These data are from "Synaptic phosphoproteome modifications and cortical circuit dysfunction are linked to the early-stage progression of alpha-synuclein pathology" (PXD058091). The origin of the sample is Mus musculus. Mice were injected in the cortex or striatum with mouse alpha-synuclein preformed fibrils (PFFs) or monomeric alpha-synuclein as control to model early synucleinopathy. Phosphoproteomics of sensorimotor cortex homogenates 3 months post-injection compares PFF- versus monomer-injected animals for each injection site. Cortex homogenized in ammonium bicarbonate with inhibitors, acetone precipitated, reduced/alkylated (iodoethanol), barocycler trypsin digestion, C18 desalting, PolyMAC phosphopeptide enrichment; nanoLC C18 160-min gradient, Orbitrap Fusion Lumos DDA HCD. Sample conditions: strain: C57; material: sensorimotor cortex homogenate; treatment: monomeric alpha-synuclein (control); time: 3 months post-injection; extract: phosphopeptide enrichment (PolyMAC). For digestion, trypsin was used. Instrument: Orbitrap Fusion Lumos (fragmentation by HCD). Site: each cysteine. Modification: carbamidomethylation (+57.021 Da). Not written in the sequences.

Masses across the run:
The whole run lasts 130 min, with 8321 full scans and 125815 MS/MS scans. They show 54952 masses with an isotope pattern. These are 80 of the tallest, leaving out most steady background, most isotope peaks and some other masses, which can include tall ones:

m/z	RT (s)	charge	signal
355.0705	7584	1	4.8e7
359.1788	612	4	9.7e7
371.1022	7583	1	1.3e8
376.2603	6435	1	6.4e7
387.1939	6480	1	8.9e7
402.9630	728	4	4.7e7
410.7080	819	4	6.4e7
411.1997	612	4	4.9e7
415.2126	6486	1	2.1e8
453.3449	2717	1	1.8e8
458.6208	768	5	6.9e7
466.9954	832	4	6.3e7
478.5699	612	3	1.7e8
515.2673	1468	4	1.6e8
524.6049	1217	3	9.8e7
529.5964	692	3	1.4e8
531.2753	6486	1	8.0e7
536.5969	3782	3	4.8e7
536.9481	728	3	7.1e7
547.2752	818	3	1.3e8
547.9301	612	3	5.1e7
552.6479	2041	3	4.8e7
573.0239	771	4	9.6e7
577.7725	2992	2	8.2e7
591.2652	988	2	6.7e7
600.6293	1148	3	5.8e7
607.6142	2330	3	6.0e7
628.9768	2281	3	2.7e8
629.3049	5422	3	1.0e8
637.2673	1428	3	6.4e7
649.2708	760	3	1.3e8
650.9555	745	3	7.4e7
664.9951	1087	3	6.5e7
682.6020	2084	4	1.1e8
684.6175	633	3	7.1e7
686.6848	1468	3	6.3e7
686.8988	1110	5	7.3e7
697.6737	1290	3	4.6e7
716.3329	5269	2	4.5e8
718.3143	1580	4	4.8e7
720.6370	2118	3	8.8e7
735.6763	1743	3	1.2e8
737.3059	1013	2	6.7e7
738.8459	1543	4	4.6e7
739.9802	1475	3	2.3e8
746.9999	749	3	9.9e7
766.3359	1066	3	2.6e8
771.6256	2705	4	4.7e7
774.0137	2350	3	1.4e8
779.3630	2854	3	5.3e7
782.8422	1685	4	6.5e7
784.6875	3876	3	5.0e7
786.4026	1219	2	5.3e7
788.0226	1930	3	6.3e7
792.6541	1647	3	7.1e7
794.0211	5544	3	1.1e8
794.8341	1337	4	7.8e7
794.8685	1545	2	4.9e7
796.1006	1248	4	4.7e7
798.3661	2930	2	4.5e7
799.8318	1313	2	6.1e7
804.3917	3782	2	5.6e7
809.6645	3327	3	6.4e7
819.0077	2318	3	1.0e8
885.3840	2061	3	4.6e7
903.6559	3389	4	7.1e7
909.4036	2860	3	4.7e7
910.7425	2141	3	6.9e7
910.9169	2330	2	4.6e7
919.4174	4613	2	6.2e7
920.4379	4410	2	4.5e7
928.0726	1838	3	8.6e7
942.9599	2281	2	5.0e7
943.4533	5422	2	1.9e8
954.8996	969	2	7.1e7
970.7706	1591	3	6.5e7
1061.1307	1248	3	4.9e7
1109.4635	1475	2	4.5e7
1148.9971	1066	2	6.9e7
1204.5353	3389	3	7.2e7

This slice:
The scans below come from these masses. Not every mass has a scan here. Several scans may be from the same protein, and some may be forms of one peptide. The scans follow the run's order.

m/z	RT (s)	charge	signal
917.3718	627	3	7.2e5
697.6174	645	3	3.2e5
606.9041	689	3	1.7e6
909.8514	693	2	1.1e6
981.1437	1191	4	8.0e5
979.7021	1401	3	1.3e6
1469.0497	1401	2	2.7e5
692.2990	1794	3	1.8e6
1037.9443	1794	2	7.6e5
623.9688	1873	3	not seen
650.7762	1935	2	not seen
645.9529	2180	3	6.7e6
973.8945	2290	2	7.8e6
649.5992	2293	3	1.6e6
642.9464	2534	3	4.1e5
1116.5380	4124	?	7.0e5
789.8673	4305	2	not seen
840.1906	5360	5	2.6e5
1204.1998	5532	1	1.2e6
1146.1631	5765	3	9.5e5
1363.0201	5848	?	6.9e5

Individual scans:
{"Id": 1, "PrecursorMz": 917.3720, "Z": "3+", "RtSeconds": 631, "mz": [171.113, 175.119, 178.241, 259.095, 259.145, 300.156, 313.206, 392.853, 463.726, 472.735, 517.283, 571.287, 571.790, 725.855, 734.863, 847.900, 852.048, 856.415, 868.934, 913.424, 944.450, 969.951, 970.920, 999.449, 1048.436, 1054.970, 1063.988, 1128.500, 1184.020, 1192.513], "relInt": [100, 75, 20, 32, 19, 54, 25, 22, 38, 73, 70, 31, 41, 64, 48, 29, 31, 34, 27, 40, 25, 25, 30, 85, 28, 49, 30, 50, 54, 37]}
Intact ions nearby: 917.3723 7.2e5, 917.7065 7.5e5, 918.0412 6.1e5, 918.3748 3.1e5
Suggested sequence: AVEEQGDDQDS(ph)EKS(ph)KPAGSDGERR (prob. 80%) / AVEEQGDDQDS(ph)EKSKPAGS(ph)DGERR (prob. 5%)
Too few site-determining ions to place the modification firmly.
Matched peaks for the first candidate:
y1	175.119
y4	517.283
y4 2+	259.145
y9	944.450
y9 2+	472.735
b2	171.113
b3	300.156
y9-H2O 2+	463.726
y11-H3PO4 2+	571.287
y19-H3PO4 2+	1048.436
y11-H3PO4 2+ iso1	571.790

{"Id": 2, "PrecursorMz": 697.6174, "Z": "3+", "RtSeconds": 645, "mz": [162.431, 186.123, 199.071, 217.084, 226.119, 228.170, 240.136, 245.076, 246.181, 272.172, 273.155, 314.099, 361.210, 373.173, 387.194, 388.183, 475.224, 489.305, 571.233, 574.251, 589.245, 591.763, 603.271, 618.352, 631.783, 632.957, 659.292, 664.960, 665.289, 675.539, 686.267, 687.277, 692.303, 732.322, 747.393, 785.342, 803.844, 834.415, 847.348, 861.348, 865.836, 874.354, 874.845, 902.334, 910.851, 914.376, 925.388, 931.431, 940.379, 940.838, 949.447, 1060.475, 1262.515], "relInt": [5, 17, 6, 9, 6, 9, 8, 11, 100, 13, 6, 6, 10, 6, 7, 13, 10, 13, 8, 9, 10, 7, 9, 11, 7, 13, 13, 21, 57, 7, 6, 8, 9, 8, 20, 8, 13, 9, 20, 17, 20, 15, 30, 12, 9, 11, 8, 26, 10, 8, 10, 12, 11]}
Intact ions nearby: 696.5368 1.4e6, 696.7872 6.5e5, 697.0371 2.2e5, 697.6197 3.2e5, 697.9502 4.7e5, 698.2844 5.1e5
Suggested sequence: SGKNSQEDS(ph)EDSEEKDVK (prob. 85%) / SGKNS(ph)QEDSEDSEEKDVK (prob. 10%)
Too few site-determining ions to place the modification firmly.
Matched peaks for the first candidate:
y2	246.181
y3	361.210
y4	489.305
y5	618.352
y6	747.393
y7	834.415
y8	949.447
y8 2+	475.224
b3	273.155
b4	387.194
b15 2+	865.836
y2-H2O	228.170
y8-H2O	931.431
y9-H2O	1060.475
y10-H3PO4 2+	574.251
y11-H3PO4	1262.515
y11-H3PO4 2+	631.783
y14-H3PO4 2+	803.844
b16-H3PO4 2+	874.354
p-H3PO4 3+	664.960
GK internal	186.123
SE-H2O internal	199.071
SE internal	217.084
ED internal	245.076
EKD internal	373.173

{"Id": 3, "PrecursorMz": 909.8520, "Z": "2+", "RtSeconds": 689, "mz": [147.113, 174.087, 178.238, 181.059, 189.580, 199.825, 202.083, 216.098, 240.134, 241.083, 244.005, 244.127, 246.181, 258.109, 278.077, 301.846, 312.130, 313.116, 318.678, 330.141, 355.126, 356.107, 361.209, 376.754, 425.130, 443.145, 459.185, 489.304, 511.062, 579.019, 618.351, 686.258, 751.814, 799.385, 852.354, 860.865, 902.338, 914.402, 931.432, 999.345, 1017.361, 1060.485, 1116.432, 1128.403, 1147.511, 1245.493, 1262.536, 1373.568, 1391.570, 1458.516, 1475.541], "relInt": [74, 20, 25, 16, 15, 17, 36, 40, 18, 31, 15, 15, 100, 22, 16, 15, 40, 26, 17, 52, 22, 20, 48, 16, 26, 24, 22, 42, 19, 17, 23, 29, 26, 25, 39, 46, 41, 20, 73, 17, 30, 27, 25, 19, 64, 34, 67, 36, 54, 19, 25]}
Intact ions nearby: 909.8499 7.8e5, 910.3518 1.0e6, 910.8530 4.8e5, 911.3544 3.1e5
Compared with scan 2, the neutral mass is about 272.14 Da lighter. The peaks in common include scan 2's y2, y3, y4 and y5.
Suggested sequence: NSQEDSEDS(ph)EEKDVK (prob. 99%)
Matched peaks:
y1	147.113
y2	246.181
y3	361.209
y4	489.304
y5	618.351
y7	914.402
y10	1245.493
b2	202.083
b3	330.141
b4	459.185
b12	1458.516
y8-H3PO4	931.432
y9-H3PO4	1060.485
y10-H3PO4	1147.511
y11-H3PO4	1262.536
y12-H3PO4	1391.570
b3-H2O	312.130
b3-NH3	313.116
b13-H3PO4	1475.541
a2	174.087
p-H3PO4 2+	860.865
SQ internal	216.098
QE internal	258.109

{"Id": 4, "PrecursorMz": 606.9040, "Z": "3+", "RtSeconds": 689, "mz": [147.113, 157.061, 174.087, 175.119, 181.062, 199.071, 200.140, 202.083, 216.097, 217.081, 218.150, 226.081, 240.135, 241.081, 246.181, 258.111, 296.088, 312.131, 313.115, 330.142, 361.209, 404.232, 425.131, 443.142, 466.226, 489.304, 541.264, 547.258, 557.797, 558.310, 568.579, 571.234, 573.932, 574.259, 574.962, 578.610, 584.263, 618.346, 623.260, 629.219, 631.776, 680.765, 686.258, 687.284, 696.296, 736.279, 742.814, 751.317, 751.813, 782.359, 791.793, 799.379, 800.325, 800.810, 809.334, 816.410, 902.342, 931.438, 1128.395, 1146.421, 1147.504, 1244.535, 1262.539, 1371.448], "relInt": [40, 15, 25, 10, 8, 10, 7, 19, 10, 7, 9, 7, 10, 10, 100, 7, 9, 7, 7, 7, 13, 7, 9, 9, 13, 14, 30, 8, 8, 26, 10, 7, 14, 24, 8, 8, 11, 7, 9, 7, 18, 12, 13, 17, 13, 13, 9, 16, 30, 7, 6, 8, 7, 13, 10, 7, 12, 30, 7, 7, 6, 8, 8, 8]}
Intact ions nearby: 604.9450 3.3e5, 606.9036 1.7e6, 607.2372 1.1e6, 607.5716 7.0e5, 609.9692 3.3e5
Same neutral mass as scan 3, in a different charge state and at about the same time. Shared peaks include that scan's b2, b3, y1, y2, y3, y4 and y5.
Suggested sequence: NSQEDSEDS(ph)EEKDVK (prob. 98%)
Matched peaks:
y1	147.113
y2	246.181
y3	361.209
y4	489.304
y5	618.346
y11 2+	680.765
b2	202.083
b3	330.142
y7-H3PO4	816.410
y8-H3PO4	931.438
y8-H3PO4 2+	466.226
y10-H3PO4	1147.504
y10-H3PO4 2+	574.259
y11-H3PO4	1262.539
y11-H3PO4 2+	631.776
y12-H3PO4 2+	696.296
y12-H2O 2+	736.279
b3-H2O	312.131
b3-NH3	313.115
a2	174.087
SE-H2O internal	199.071
SQ internal	216.097
SE internal	217.081
QE internal	258.111

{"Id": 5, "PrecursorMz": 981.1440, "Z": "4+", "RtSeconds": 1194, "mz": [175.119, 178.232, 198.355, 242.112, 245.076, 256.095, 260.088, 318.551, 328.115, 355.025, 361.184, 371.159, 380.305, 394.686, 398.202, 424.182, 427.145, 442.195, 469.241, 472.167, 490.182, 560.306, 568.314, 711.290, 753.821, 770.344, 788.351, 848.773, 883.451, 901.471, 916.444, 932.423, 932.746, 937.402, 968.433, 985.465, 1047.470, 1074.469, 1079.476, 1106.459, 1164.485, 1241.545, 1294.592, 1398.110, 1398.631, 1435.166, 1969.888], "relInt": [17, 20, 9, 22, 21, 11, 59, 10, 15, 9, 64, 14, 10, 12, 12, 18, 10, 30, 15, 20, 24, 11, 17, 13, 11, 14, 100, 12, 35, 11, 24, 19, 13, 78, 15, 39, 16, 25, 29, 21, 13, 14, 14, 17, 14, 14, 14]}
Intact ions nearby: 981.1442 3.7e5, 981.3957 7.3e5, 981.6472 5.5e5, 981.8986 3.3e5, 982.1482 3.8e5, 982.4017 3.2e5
Suggested sequence: SGDETPGS(ph)EAPGDKAVEEQGDDQDSEKS(ph)KPAGSDGER (prob. 30%) / SGDETPGSEAPGDKAVEEQGDDQDS(ph)EKS(ph)KPAGSDGER (prob. 10%) / SGDETPGS(ph)EAPGDKAVEEQGDDQDS(ph)EKSKPAGSDGER (prob. 10%) / SGDET(ph)PGSEAPGDKAVEEQGDDQDSEKS(ph)KPAGSDGER (prob. 5%)
Too few site-determining ions to place the modification firmly.
Matched peaks for the first candidate:
y1	175.119
y3	361.184
y8	788.351
y8 2+	394.686
y9	916.444
b3	260.088
b5	490.182
y8-H2O	770.344
y10-H3PO4	985.465
b5-H2O	472.167
PGDK internal	398.202
PGDKA internal	469.241
PGDKAV internal	568.314

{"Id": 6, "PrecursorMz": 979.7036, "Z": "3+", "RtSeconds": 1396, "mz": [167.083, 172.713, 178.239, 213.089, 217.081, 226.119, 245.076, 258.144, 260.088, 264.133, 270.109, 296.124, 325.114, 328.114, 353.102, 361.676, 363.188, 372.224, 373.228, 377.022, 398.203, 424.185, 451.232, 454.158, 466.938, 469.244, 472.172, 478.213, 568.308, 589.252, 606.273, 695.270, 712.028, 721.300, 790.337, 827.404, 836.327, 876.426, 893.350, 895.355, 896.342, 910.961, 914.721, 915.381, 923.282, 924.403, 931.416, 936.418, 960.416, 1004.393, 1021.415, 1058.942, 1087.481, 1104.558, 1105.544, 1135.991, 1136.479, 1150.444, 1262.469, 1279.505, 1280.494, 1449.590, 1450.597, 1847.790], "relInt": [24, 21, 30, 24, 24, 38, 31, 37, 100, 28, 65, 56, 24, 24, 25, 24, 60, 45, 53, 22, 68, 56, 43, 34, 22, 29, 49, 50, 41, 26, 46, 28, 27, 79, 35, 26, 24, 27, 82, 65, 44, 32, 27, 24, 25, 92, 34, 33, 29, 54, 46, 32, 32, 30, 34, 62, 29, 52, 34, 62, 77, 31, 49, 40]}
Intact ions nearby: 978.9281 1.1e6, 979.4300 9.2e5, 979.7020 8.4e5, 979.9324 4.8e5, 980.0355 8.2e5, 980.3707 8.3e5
Suggested sequence: SGDET(ph)PGS(ph)EAPGDKAVEEQGDDQDSEK (prob. 90%)
Matched peaks:
y3	363.188
y4	478.213
y5	606.273
y6	721.300
y7	836.327
y8	893.350
y9	1021.415
y10	1150.444
y13	1449.590
b3	260.088
y2-H2O	258.144
y5-NH3	589.252
y11-NH3	1262.469
y17-NH3 2+	915.381
b5-H3PO4	472.172
APG internal	226.119
PGD internal	270.109
PGDK internal	398.203
PGDKA internal	469.244
PGDKAV internal	568.308
y13 iso1	1450.597

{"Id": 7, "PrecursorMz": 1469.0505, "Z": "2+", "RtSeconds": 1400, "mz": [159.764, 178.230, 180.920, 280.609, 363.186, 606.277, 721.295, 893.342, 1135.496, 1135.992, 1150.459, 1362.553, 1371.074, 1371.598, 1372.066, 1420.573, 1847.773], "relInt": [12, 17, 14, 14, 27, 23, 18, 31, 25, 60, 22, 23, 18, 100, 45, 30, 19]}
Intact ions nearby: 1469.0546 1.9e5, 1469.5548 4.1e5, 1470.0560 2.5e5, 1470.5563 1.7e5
Suggested sequence: SGDET(ph)PGS(ph)EAPGDKAVEEQGDDQDSEK (prob. 30%) / S(ph)GDETPGS(ph)EAPGDKAVEEQGDDQDSEK (prob. 15%) / S(ph)GDET(ph)PGSEAPGDKAVEEQGDDQDSEK (prob. 15%)
Too few site-determining ions to place the modification firmly.
Matched peaks for the first candidate:
y3	363.186
y5	606.277
y6	721.295
y8	893.342
y10	1150.459
y22-H3PO4 2+	1135.496
y22-H3PO4 2+ iso1	1135.992

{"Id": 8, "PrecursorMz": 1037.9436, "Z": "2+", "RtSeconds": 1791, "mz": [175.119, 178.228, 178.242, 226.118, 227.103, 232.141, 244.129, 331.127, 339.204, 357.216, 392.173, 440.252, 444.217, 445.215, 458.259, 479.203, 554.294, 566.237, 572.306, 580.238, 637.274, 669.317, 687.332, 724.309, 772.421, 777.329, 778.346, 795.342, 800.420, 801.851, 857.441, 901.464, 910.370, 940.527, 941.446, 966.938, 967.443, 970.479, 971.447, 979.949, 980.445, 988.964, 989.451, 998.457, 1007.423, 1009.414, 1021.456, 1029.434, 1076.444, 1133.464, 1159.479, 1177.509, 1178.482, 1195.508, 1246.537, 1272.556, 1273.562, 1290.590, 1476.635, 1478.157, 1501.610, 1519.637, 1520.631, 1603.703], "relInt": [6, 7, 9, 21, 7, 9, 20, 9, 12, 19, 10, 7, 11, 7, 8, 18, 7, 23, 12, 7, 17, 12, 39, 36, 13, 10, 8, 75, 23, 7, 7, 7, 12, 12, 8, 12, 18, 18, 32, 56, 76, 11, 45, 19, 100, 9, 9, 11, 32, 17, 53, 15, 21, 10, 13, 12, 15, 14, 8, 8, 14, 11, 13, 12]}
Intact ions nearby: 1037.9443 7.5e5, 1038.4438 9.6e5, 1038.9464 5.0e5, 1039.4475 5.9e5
Suggested sequence: KDLTGGDLTS(ph)PDASASSCGR (prob. 99%)
Matched peaks:
y1	175.119
y2	232.141
y3	392.173
y4	479.203
y5	566.237
y6	637.274
y7	724.309
y8	795.342
y9	910.370
y10	1007.423
b2	244.129
b3	357.216
b4	458.259
b6	572.306
b7	687.332
b8	800.420
b9	901.464
y8-H2O	777.329
y11-H3PO4	1076.444
y16-H3PO4	1519.637
b2-H2O	226.118
b2-NH3	227.103
b3-H2O	339.204
b4-H2O	440.252
b6-H2O	554.294
b7-H2O	669.317
b10-H3PO4	970.479
a8	772.421
p-NH3 2+	1029.434
TGGD internal	331.127
y16-H3PO4 iso1	1520.631

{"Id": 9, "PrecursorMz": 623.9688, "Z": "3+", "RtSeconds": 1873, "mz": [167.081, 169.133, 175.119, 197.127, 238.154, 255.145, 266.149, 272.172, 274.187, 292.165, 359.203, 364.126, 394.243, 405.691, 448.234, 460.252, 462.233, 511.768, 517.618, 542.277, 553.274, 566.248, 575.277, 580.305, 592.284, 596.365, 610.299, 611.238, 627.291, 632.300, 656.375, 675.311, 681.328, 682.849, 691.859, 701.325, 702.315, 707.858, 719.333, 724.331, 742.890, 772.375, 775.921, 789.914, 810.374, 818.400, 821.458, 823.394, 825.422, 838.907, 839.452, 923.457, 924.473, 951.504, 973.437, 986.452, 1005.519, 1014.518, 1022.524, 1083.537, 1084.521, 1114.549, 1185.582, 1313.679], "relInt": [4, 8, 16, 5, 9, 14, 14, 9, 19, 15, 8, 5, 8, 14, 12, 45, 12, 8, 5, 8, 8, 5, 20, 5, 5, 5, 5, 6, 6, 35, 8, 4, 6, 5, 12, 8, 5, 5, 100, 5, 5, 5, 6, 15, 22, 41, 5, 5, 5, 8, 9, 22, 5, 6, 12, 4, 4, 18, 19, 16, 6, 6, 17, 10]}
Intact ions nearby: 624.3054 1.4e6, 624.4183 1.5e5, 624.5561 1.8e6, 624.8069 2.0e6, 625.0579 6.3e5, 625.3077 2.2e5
Suggested sequence: none found

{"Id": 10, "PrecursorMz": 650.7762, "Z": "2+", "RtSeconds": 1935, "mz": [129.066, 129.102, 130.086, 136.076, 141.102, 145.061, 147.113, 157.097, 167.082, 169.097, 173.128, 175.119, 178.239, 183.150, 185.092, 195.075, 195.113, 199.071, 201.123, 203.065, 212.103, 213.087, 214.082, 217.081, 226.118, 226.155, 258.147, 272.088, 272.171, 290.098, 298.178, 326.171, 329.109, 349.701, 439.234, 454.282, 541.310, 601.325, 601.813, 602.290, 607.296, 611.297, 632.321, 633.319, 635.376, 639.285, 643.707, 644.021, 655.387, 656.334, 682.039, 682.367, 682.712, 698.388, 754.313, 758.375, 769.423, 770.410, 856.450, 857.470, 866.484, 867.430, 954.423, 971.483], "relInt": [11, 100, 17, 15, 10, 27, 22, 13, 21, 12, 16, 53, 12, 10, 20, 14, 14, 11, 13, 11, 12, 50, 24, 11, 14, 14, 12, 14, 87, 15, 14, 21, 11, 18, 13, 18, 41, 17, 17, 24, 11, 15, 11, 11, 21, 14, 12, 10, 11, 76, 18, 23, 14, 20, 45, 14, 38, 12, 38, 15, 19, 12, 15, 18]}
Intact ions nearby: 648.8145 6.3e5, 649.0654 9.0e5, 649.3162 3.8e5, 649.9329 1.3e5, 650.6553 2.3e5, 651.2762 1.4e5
Suggested sequence: GSSDSLDSLS(ph)PR (prob. 95%)
Matched peaks:
y1	175.119
y2	272.171
y5	639.285
y6	754.313
y8	954.423
b2	145.061
y5-H3PO4	541.310
y6-H3PO4	656.334
y7-H3PO4	769.423
y8-H3PO4	856.450
y9-H3PO4	971.483
b3-H2O	214.082
b4-H2O	329.109
SSD-H2O internal	272.088
SSD internal	290.098

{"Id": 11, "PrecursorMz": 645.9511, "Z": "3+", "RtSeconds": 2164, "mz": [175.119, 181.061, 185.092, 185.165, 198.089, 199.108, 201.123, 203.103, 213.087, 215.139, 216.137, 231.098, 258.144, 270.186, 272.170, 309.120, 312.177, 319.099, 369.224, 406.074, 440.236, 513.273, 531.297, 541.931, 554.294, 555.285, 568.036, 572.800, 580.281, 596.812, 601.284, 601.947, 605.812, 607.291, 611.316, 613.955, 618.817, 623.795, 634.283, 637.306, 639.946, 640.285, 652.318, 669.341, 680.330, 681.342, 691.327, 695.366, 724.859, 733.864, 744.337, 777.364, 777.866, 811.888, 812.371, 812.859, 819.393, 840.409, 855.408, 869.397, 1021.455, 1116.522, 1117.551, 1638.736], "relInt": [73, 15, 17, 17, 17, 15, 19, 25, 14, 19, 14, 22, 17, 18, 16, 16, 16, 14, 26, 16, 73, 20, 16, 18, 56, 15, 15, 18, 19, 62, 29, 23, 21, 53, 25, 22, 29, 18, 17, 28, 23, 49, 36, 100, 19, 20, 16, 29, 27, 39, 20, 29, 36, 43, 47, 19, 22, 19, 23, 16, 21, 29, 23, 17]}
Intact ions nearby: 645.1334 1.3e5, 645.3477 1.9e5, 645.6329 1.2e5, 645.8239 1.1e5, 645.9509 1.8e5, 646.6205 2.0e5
Suggested sequence: QSS(ph)SETELRWPDHQR (prob. 65%) / QSSS(ph)ETELRWPDHQR (prob. 25%) / QS(ph)SSETELRWPDHQR (prob. 5%)
Too few site-determining ions to place the modification firmly.
Matched peaks for the first candidate:
y1	175.119
y3	440.236
y5	652.318
y8 2+	554.294
y9 2+	618.817
y10 2+	669.341
y11 2+	733.864
y11-H2O 2+	724.859
y13-H3PO4 2+	811.888
y14-H3PO4 2+	855.408
b2-H2O	198.089
p-H2O 3+	639.946
p-H2O 3+ iso1	640.285

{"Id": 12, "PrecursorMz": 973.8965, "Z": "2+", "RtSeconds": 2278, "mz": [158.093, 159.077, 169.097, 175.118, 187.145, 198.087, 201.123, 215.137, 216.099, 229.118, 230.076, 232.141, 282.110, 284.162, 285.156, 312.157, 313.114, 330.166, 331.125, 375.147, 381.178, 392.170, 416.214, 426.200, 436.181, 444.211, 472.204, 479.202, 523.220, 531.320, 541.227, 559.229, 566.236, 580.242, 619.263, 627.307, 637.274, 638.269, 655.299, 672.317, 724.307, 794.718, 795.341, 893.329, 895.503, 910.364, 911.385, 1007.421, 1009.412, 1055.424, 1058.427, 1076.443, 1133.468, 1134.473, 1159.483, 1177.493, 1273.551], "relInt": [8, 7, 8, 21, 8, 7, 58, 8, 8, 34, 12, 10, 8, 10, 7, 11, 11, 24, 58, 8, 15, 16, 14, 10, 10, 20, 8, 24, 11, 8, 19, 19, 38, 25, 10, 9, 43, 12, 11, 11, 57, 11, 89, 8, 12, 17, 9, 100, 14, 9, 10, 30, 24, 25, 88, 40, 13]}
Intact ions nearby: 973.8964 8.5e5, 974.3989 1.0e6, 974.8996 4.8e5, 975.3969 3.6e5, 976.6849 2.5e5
Compared with scan 8, the neutral mass is about 128.09 Da lighter. The peaks in common include that scan's y3, y4, y5, y6, y7, y8, y9 and y10. Moved by the same mass: that scan's b3 to 229.118 (b2 here), b4 to 330.166 (b3 here), b6 to 444.211 (b5 here), b7 to 559.229 (b6 here), b8 to 672.317 (b7 here).
Suggested sequence: DLTGGDLTS(ph)PDASASSCGR (prob. 98%)
Matched peaks:
y1	175.118
y2	232.141
y3	392.170
y4	479.202
y5	566.236
y6	637.274
y7	724.307
y8	795.341
y9	910.364
y10	1007.421
b2	229.118
b3	330.166
b5	444.211
b6	559.229
b7	672.317
y1-NH3	158.093
y3-NH3	375.147
y6-H2O	619.263
y9-NH3	893.329
y11-H3PO4	1076.443
y12-H3PO4	1177.493
b3-H2O	312.157
b5-H2O	426.200
b6-H2O	541.227
a2	201.123
a5	416.214
TG internal	159.077
LT-CO internal	187.145
TGG-H2O internal	198.087
LT internal	215.137
TGG internal	216.099
GGD internal	230.076
TGGD internal	331.125

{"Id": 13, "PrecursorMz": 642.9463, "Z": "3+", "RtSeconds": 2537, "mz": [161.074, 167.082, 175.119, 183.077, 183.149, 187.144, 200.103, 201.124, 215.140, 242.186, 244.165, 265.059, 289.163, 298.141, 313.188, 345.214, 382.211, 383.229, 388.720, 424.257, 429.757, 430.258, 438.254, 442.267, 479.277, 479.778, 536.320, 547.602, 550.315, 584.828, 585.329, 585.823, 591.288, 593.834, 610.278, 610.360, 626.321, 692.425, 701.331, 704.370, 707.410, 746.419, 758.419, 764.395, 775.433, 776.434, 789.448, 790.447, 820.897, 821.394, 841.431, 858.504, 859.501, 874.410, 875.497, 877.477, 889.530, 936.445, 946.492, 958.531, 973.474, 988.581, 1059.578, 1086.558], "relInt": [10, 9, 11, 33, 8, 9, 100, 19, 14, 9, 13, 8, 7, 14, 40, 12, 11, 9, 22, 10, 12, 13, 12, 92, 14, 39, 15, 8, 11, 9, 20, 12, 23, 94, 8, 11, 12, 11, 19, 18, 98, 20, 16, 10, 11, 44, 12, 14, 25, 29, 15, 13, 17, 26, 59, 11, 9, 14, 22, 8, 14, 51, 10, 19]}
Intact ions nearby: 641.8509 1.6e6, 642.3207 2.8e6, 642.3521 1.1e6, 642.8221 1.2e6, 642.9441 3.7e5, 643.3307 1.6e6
Suggested sequence: GMGS(ph)LDAMDKHLSSQNR (prob. 90%)
Matched peaks:
y1	175.119
y2	289.163
y5	591.288
y6	704.370
y7	841.431
y12 2+	701.331
y15-H3PO4 2+	820.897
a2	161.074
y15-H3PO4 2+ iso1	821.394

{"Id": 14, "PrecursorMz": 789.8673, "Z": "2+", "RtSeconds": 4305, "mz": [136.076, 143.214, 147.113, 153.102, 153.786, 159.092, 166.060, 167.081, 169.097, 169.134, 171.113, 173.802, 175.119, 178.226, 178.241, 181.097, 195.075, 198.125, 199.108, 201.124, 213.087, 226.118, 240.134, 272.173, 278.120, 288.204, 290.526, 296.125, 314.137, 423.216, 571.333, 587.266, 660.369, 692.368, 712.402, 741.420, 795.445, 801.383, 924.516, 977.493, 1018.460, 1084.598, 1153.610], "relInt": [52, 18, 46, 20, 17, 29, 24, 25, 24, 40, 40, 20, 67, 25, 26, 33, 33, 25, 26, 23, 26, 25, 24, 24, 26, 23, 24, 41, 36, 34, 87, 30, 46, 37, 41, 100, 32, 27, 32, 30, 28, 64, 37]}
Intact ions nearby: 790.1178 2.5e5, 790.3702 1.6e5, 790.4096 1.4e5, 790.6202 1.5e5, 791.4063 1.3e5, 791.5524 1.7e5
Suggested sequence: no confident match

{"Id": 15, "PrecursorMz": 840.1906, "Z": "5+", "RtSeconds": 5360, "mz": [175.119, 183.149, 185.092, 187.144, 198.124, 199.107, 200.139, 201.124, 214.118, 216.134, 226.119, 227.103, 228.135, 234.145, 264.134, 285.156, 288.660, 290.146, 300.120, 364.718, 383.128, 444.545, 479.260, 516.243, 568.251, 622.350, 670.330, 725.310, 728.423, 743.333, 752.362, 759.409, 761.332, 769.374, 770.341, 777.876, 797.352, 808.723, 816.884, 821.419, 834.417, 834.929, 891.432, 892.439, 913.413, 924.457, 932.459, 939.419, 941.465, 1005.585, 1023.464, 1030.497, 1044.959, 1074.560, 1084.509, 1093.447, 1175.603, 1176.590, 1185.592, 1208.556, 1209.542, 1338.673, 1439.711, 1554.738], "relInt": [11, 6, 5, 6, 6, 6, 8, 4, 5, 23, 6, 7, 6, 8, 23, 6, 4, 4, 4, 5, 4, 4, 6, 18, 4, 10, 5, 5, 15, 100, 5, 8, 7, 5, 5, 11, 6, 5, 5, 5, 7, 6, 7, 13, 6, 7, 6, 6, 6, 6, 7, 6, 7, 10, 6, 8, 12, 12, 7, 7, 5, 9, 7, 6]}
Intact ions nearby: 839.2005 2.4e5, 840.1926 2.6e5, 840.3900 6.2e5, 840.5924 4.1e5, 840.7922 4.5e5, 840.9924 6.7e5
Suggested sequence: SKS(ph)PPPPEEEAKDEEEDQTLVNLDTYTSDLHFQISK (prob. 65%) / S(ph)KSPPPPEEEAKDEEEDQTLVNLDTYTSDLHFQISK (prob. 25%)
Too few site-determining ions to place the modification firmly.
Matched peaks for the first candidate:
y2	234.145
y5	622.350
y6	759.409
y9	1074.560
y10	1175.603
y11	1338.673
y12	1439.711
y13	1554.738
y13 2+	777.876
y14 2+	834.417
y15 2+	891.432
b2	216.134
b3	383.128
y13-NH3 2+	769.374
y16-NH3 2+	932.459
b2-H2O	198.124
b2-NH3	199.107
b3-H3PO4	285.156
b5-H3PO4	479.260
b6-H3PO4 2+	288.660
b14-H3PO4 2+	752.362
b15-H3PO4 2+	816.884
b19-H2O 2+	1093.447

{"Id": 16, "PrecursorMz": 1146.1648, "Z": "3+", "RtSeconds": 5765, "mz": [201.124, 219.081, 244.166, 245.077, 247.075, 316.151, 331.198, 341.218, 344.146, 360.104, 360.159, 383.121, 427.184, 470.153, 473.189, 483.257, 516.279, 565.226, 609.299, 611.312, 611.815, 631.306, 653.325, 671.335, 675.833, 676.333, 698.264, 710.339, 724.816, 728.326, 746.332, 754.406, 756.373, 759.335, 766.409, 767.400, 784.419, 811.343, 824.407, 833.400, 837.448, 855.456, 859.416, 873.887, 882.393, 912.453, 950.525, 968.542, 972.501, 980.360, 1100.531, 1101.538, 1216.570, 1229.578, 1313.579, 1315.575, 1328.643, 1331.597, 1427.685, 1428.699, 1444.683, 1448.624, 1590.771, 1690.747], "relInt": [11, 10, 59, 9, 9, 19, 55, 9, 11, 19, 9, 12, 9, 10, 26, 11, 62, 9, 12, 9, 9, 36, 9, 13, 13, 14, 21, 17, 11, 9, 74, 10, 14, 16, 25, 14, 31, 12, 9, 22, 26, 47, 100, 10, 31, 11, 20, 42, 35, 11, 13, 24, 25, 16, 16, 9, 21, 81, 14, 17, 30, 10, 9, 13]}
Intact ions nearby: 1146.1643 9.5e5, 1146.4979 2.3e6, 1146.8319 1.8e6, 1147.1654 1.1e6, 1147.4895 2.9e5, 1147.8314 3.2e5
Suggested sequence: TPGLSQSLALSS(ph)DES(ph)LDMIDDEILDDGQSPK (prob. 50%) / TPGLSQSLALS(ph)S(ph)DESLDMIDDEILDDGQSPK (prob. 40%) / TPGLSQSLALS(ph)SDES(ph)LDMIDDEILDDGQSPK (prob. 10%)
Too few site-determining ions to place the modification firmly.
Matched peaks for the first candidate:
y2	244.166
y3	331.198
y5	516.279
y6	631.306
y7	746.332
y8	859.416
y9	972.501
y10	1101.538
y11	1216.570
y12	1331.597
y13	1444.683
y15	1690.747
b7	671.335
b8	784.419
b9	855.456
b10	968.542
y7-H2O	728.326
y12-H2O	1313.579
b7-H2O	653.325
b8-H2O	766.409
b8-NH3	767.400
b9-H2O	837.448
b10-H2O	950.525
b14-H2O	1448.624
LS internal	201.124
DM-CO internal	219.081
DE internal	245.077
DM internal	247.075
IDD internal	344.146
DDE internal	360.104
LDM internal	360.159
IDDE internal	473.189
PGLSQ internal	483.257
Probably mixed in: WGEAGAEYVVESTGVFTTMEK (2+), giving y8 912.453, y10 1100.531, y11 1229.578, y12 1328.643, y14 1590.771

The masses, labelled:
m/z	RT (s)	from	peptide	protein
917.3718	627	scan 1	AVEEQGDDQDS(ph)EKS(ph)KPAGSDGERR (site uncertain)	Hnrnpul2
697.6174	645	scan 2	SGKNSQEDS(ph)EDSEEKDVK (site uncertain)	Nucks1
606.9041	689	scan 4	NSQEDSEDS(ph)EEKDVK	Nucks1
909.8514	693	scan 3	NSQEDSEDS(ph)EEKDVK	Nucks1
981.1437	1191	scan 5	SGDETPGS(ph)EAPGDKAVEEQGDDQDSEKS(ph)KPAGSDGER (only a guess)	Hnrnpul2, if the peptide is right
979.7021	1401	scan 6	SGDET(ph)PGS(ph)EAPGDKAVEEQGDDQDSEK	Hnrnpul2
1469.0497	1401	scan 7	SGDET(ph)PGS(ph)EAPGDKAVEEQGDDQDSEK (only a guess)	Hnrnpul2, if the peptide is right
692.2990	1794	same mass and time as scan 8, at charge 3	KDLTGGDLTS(ph)PDASASSCGR	Ppp1r9a
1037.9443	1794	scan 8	KDLTGGDLTS(ph)PDASASSCGR	Ppp1r9a
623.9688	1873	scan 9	unknown	-
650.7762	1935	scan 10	GSSDSLDSLS(ph)PR	Ppp1r9a
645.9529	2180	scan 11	QSS(ph)SETELRWPDHQR (site uncertain)	Arpp21
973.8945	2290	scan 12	DLTGGDLTS(ph)PDASASSCGR	Ppp1r9a
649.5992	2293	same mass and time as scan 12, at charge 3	DLTGGDLTS(ph)PDASASSCGR	Ppp1r9a
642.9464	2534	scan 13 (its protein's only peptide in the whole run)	GMGS(ph)LDAMDKHLSSQNR	Impdh2 (rests on one peptide)
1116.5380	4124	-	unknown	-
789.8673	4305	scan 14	unknown	-
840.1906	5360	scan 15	SKS(ph)PPPPEEEAKDEEEDQTLVNLDTYTSDLHFQISK (site uncertain)	Hnrnpul2
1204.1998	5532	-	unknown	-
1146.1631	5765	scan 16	TPGLSQSLALSS(ph)DES(ph)LDMIDDEILDDGQSPK (site uncertain)	Ppp1r9a
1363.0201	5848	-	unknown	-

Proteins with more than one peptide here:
- Scans 1, 6 and 15: 3 peptides of Heterogeneous nuclear ribonucleoprotein U-like protein 2 (Hnrnpul2, Q00PI9). These scans cover residues 159-196 and 224-259 of its 745 residues. Scans 5 and 7 may belong here too.
- Scans 2, 3 and 4: 2 peptides of Nuclear ubiquitous casein and cyclin-dependent kinase substrate 1 (Nucks1, Q80XU3). These scans cover residues 50-67 of its 234 residues.
- Scans 8, 10, 12 and 16: 4 peptides of Neurabin-1 (Ppp1r9a, Q7TN74). These scans cover residues 183-194, 363-382 and 947-977 of its 1095 residues.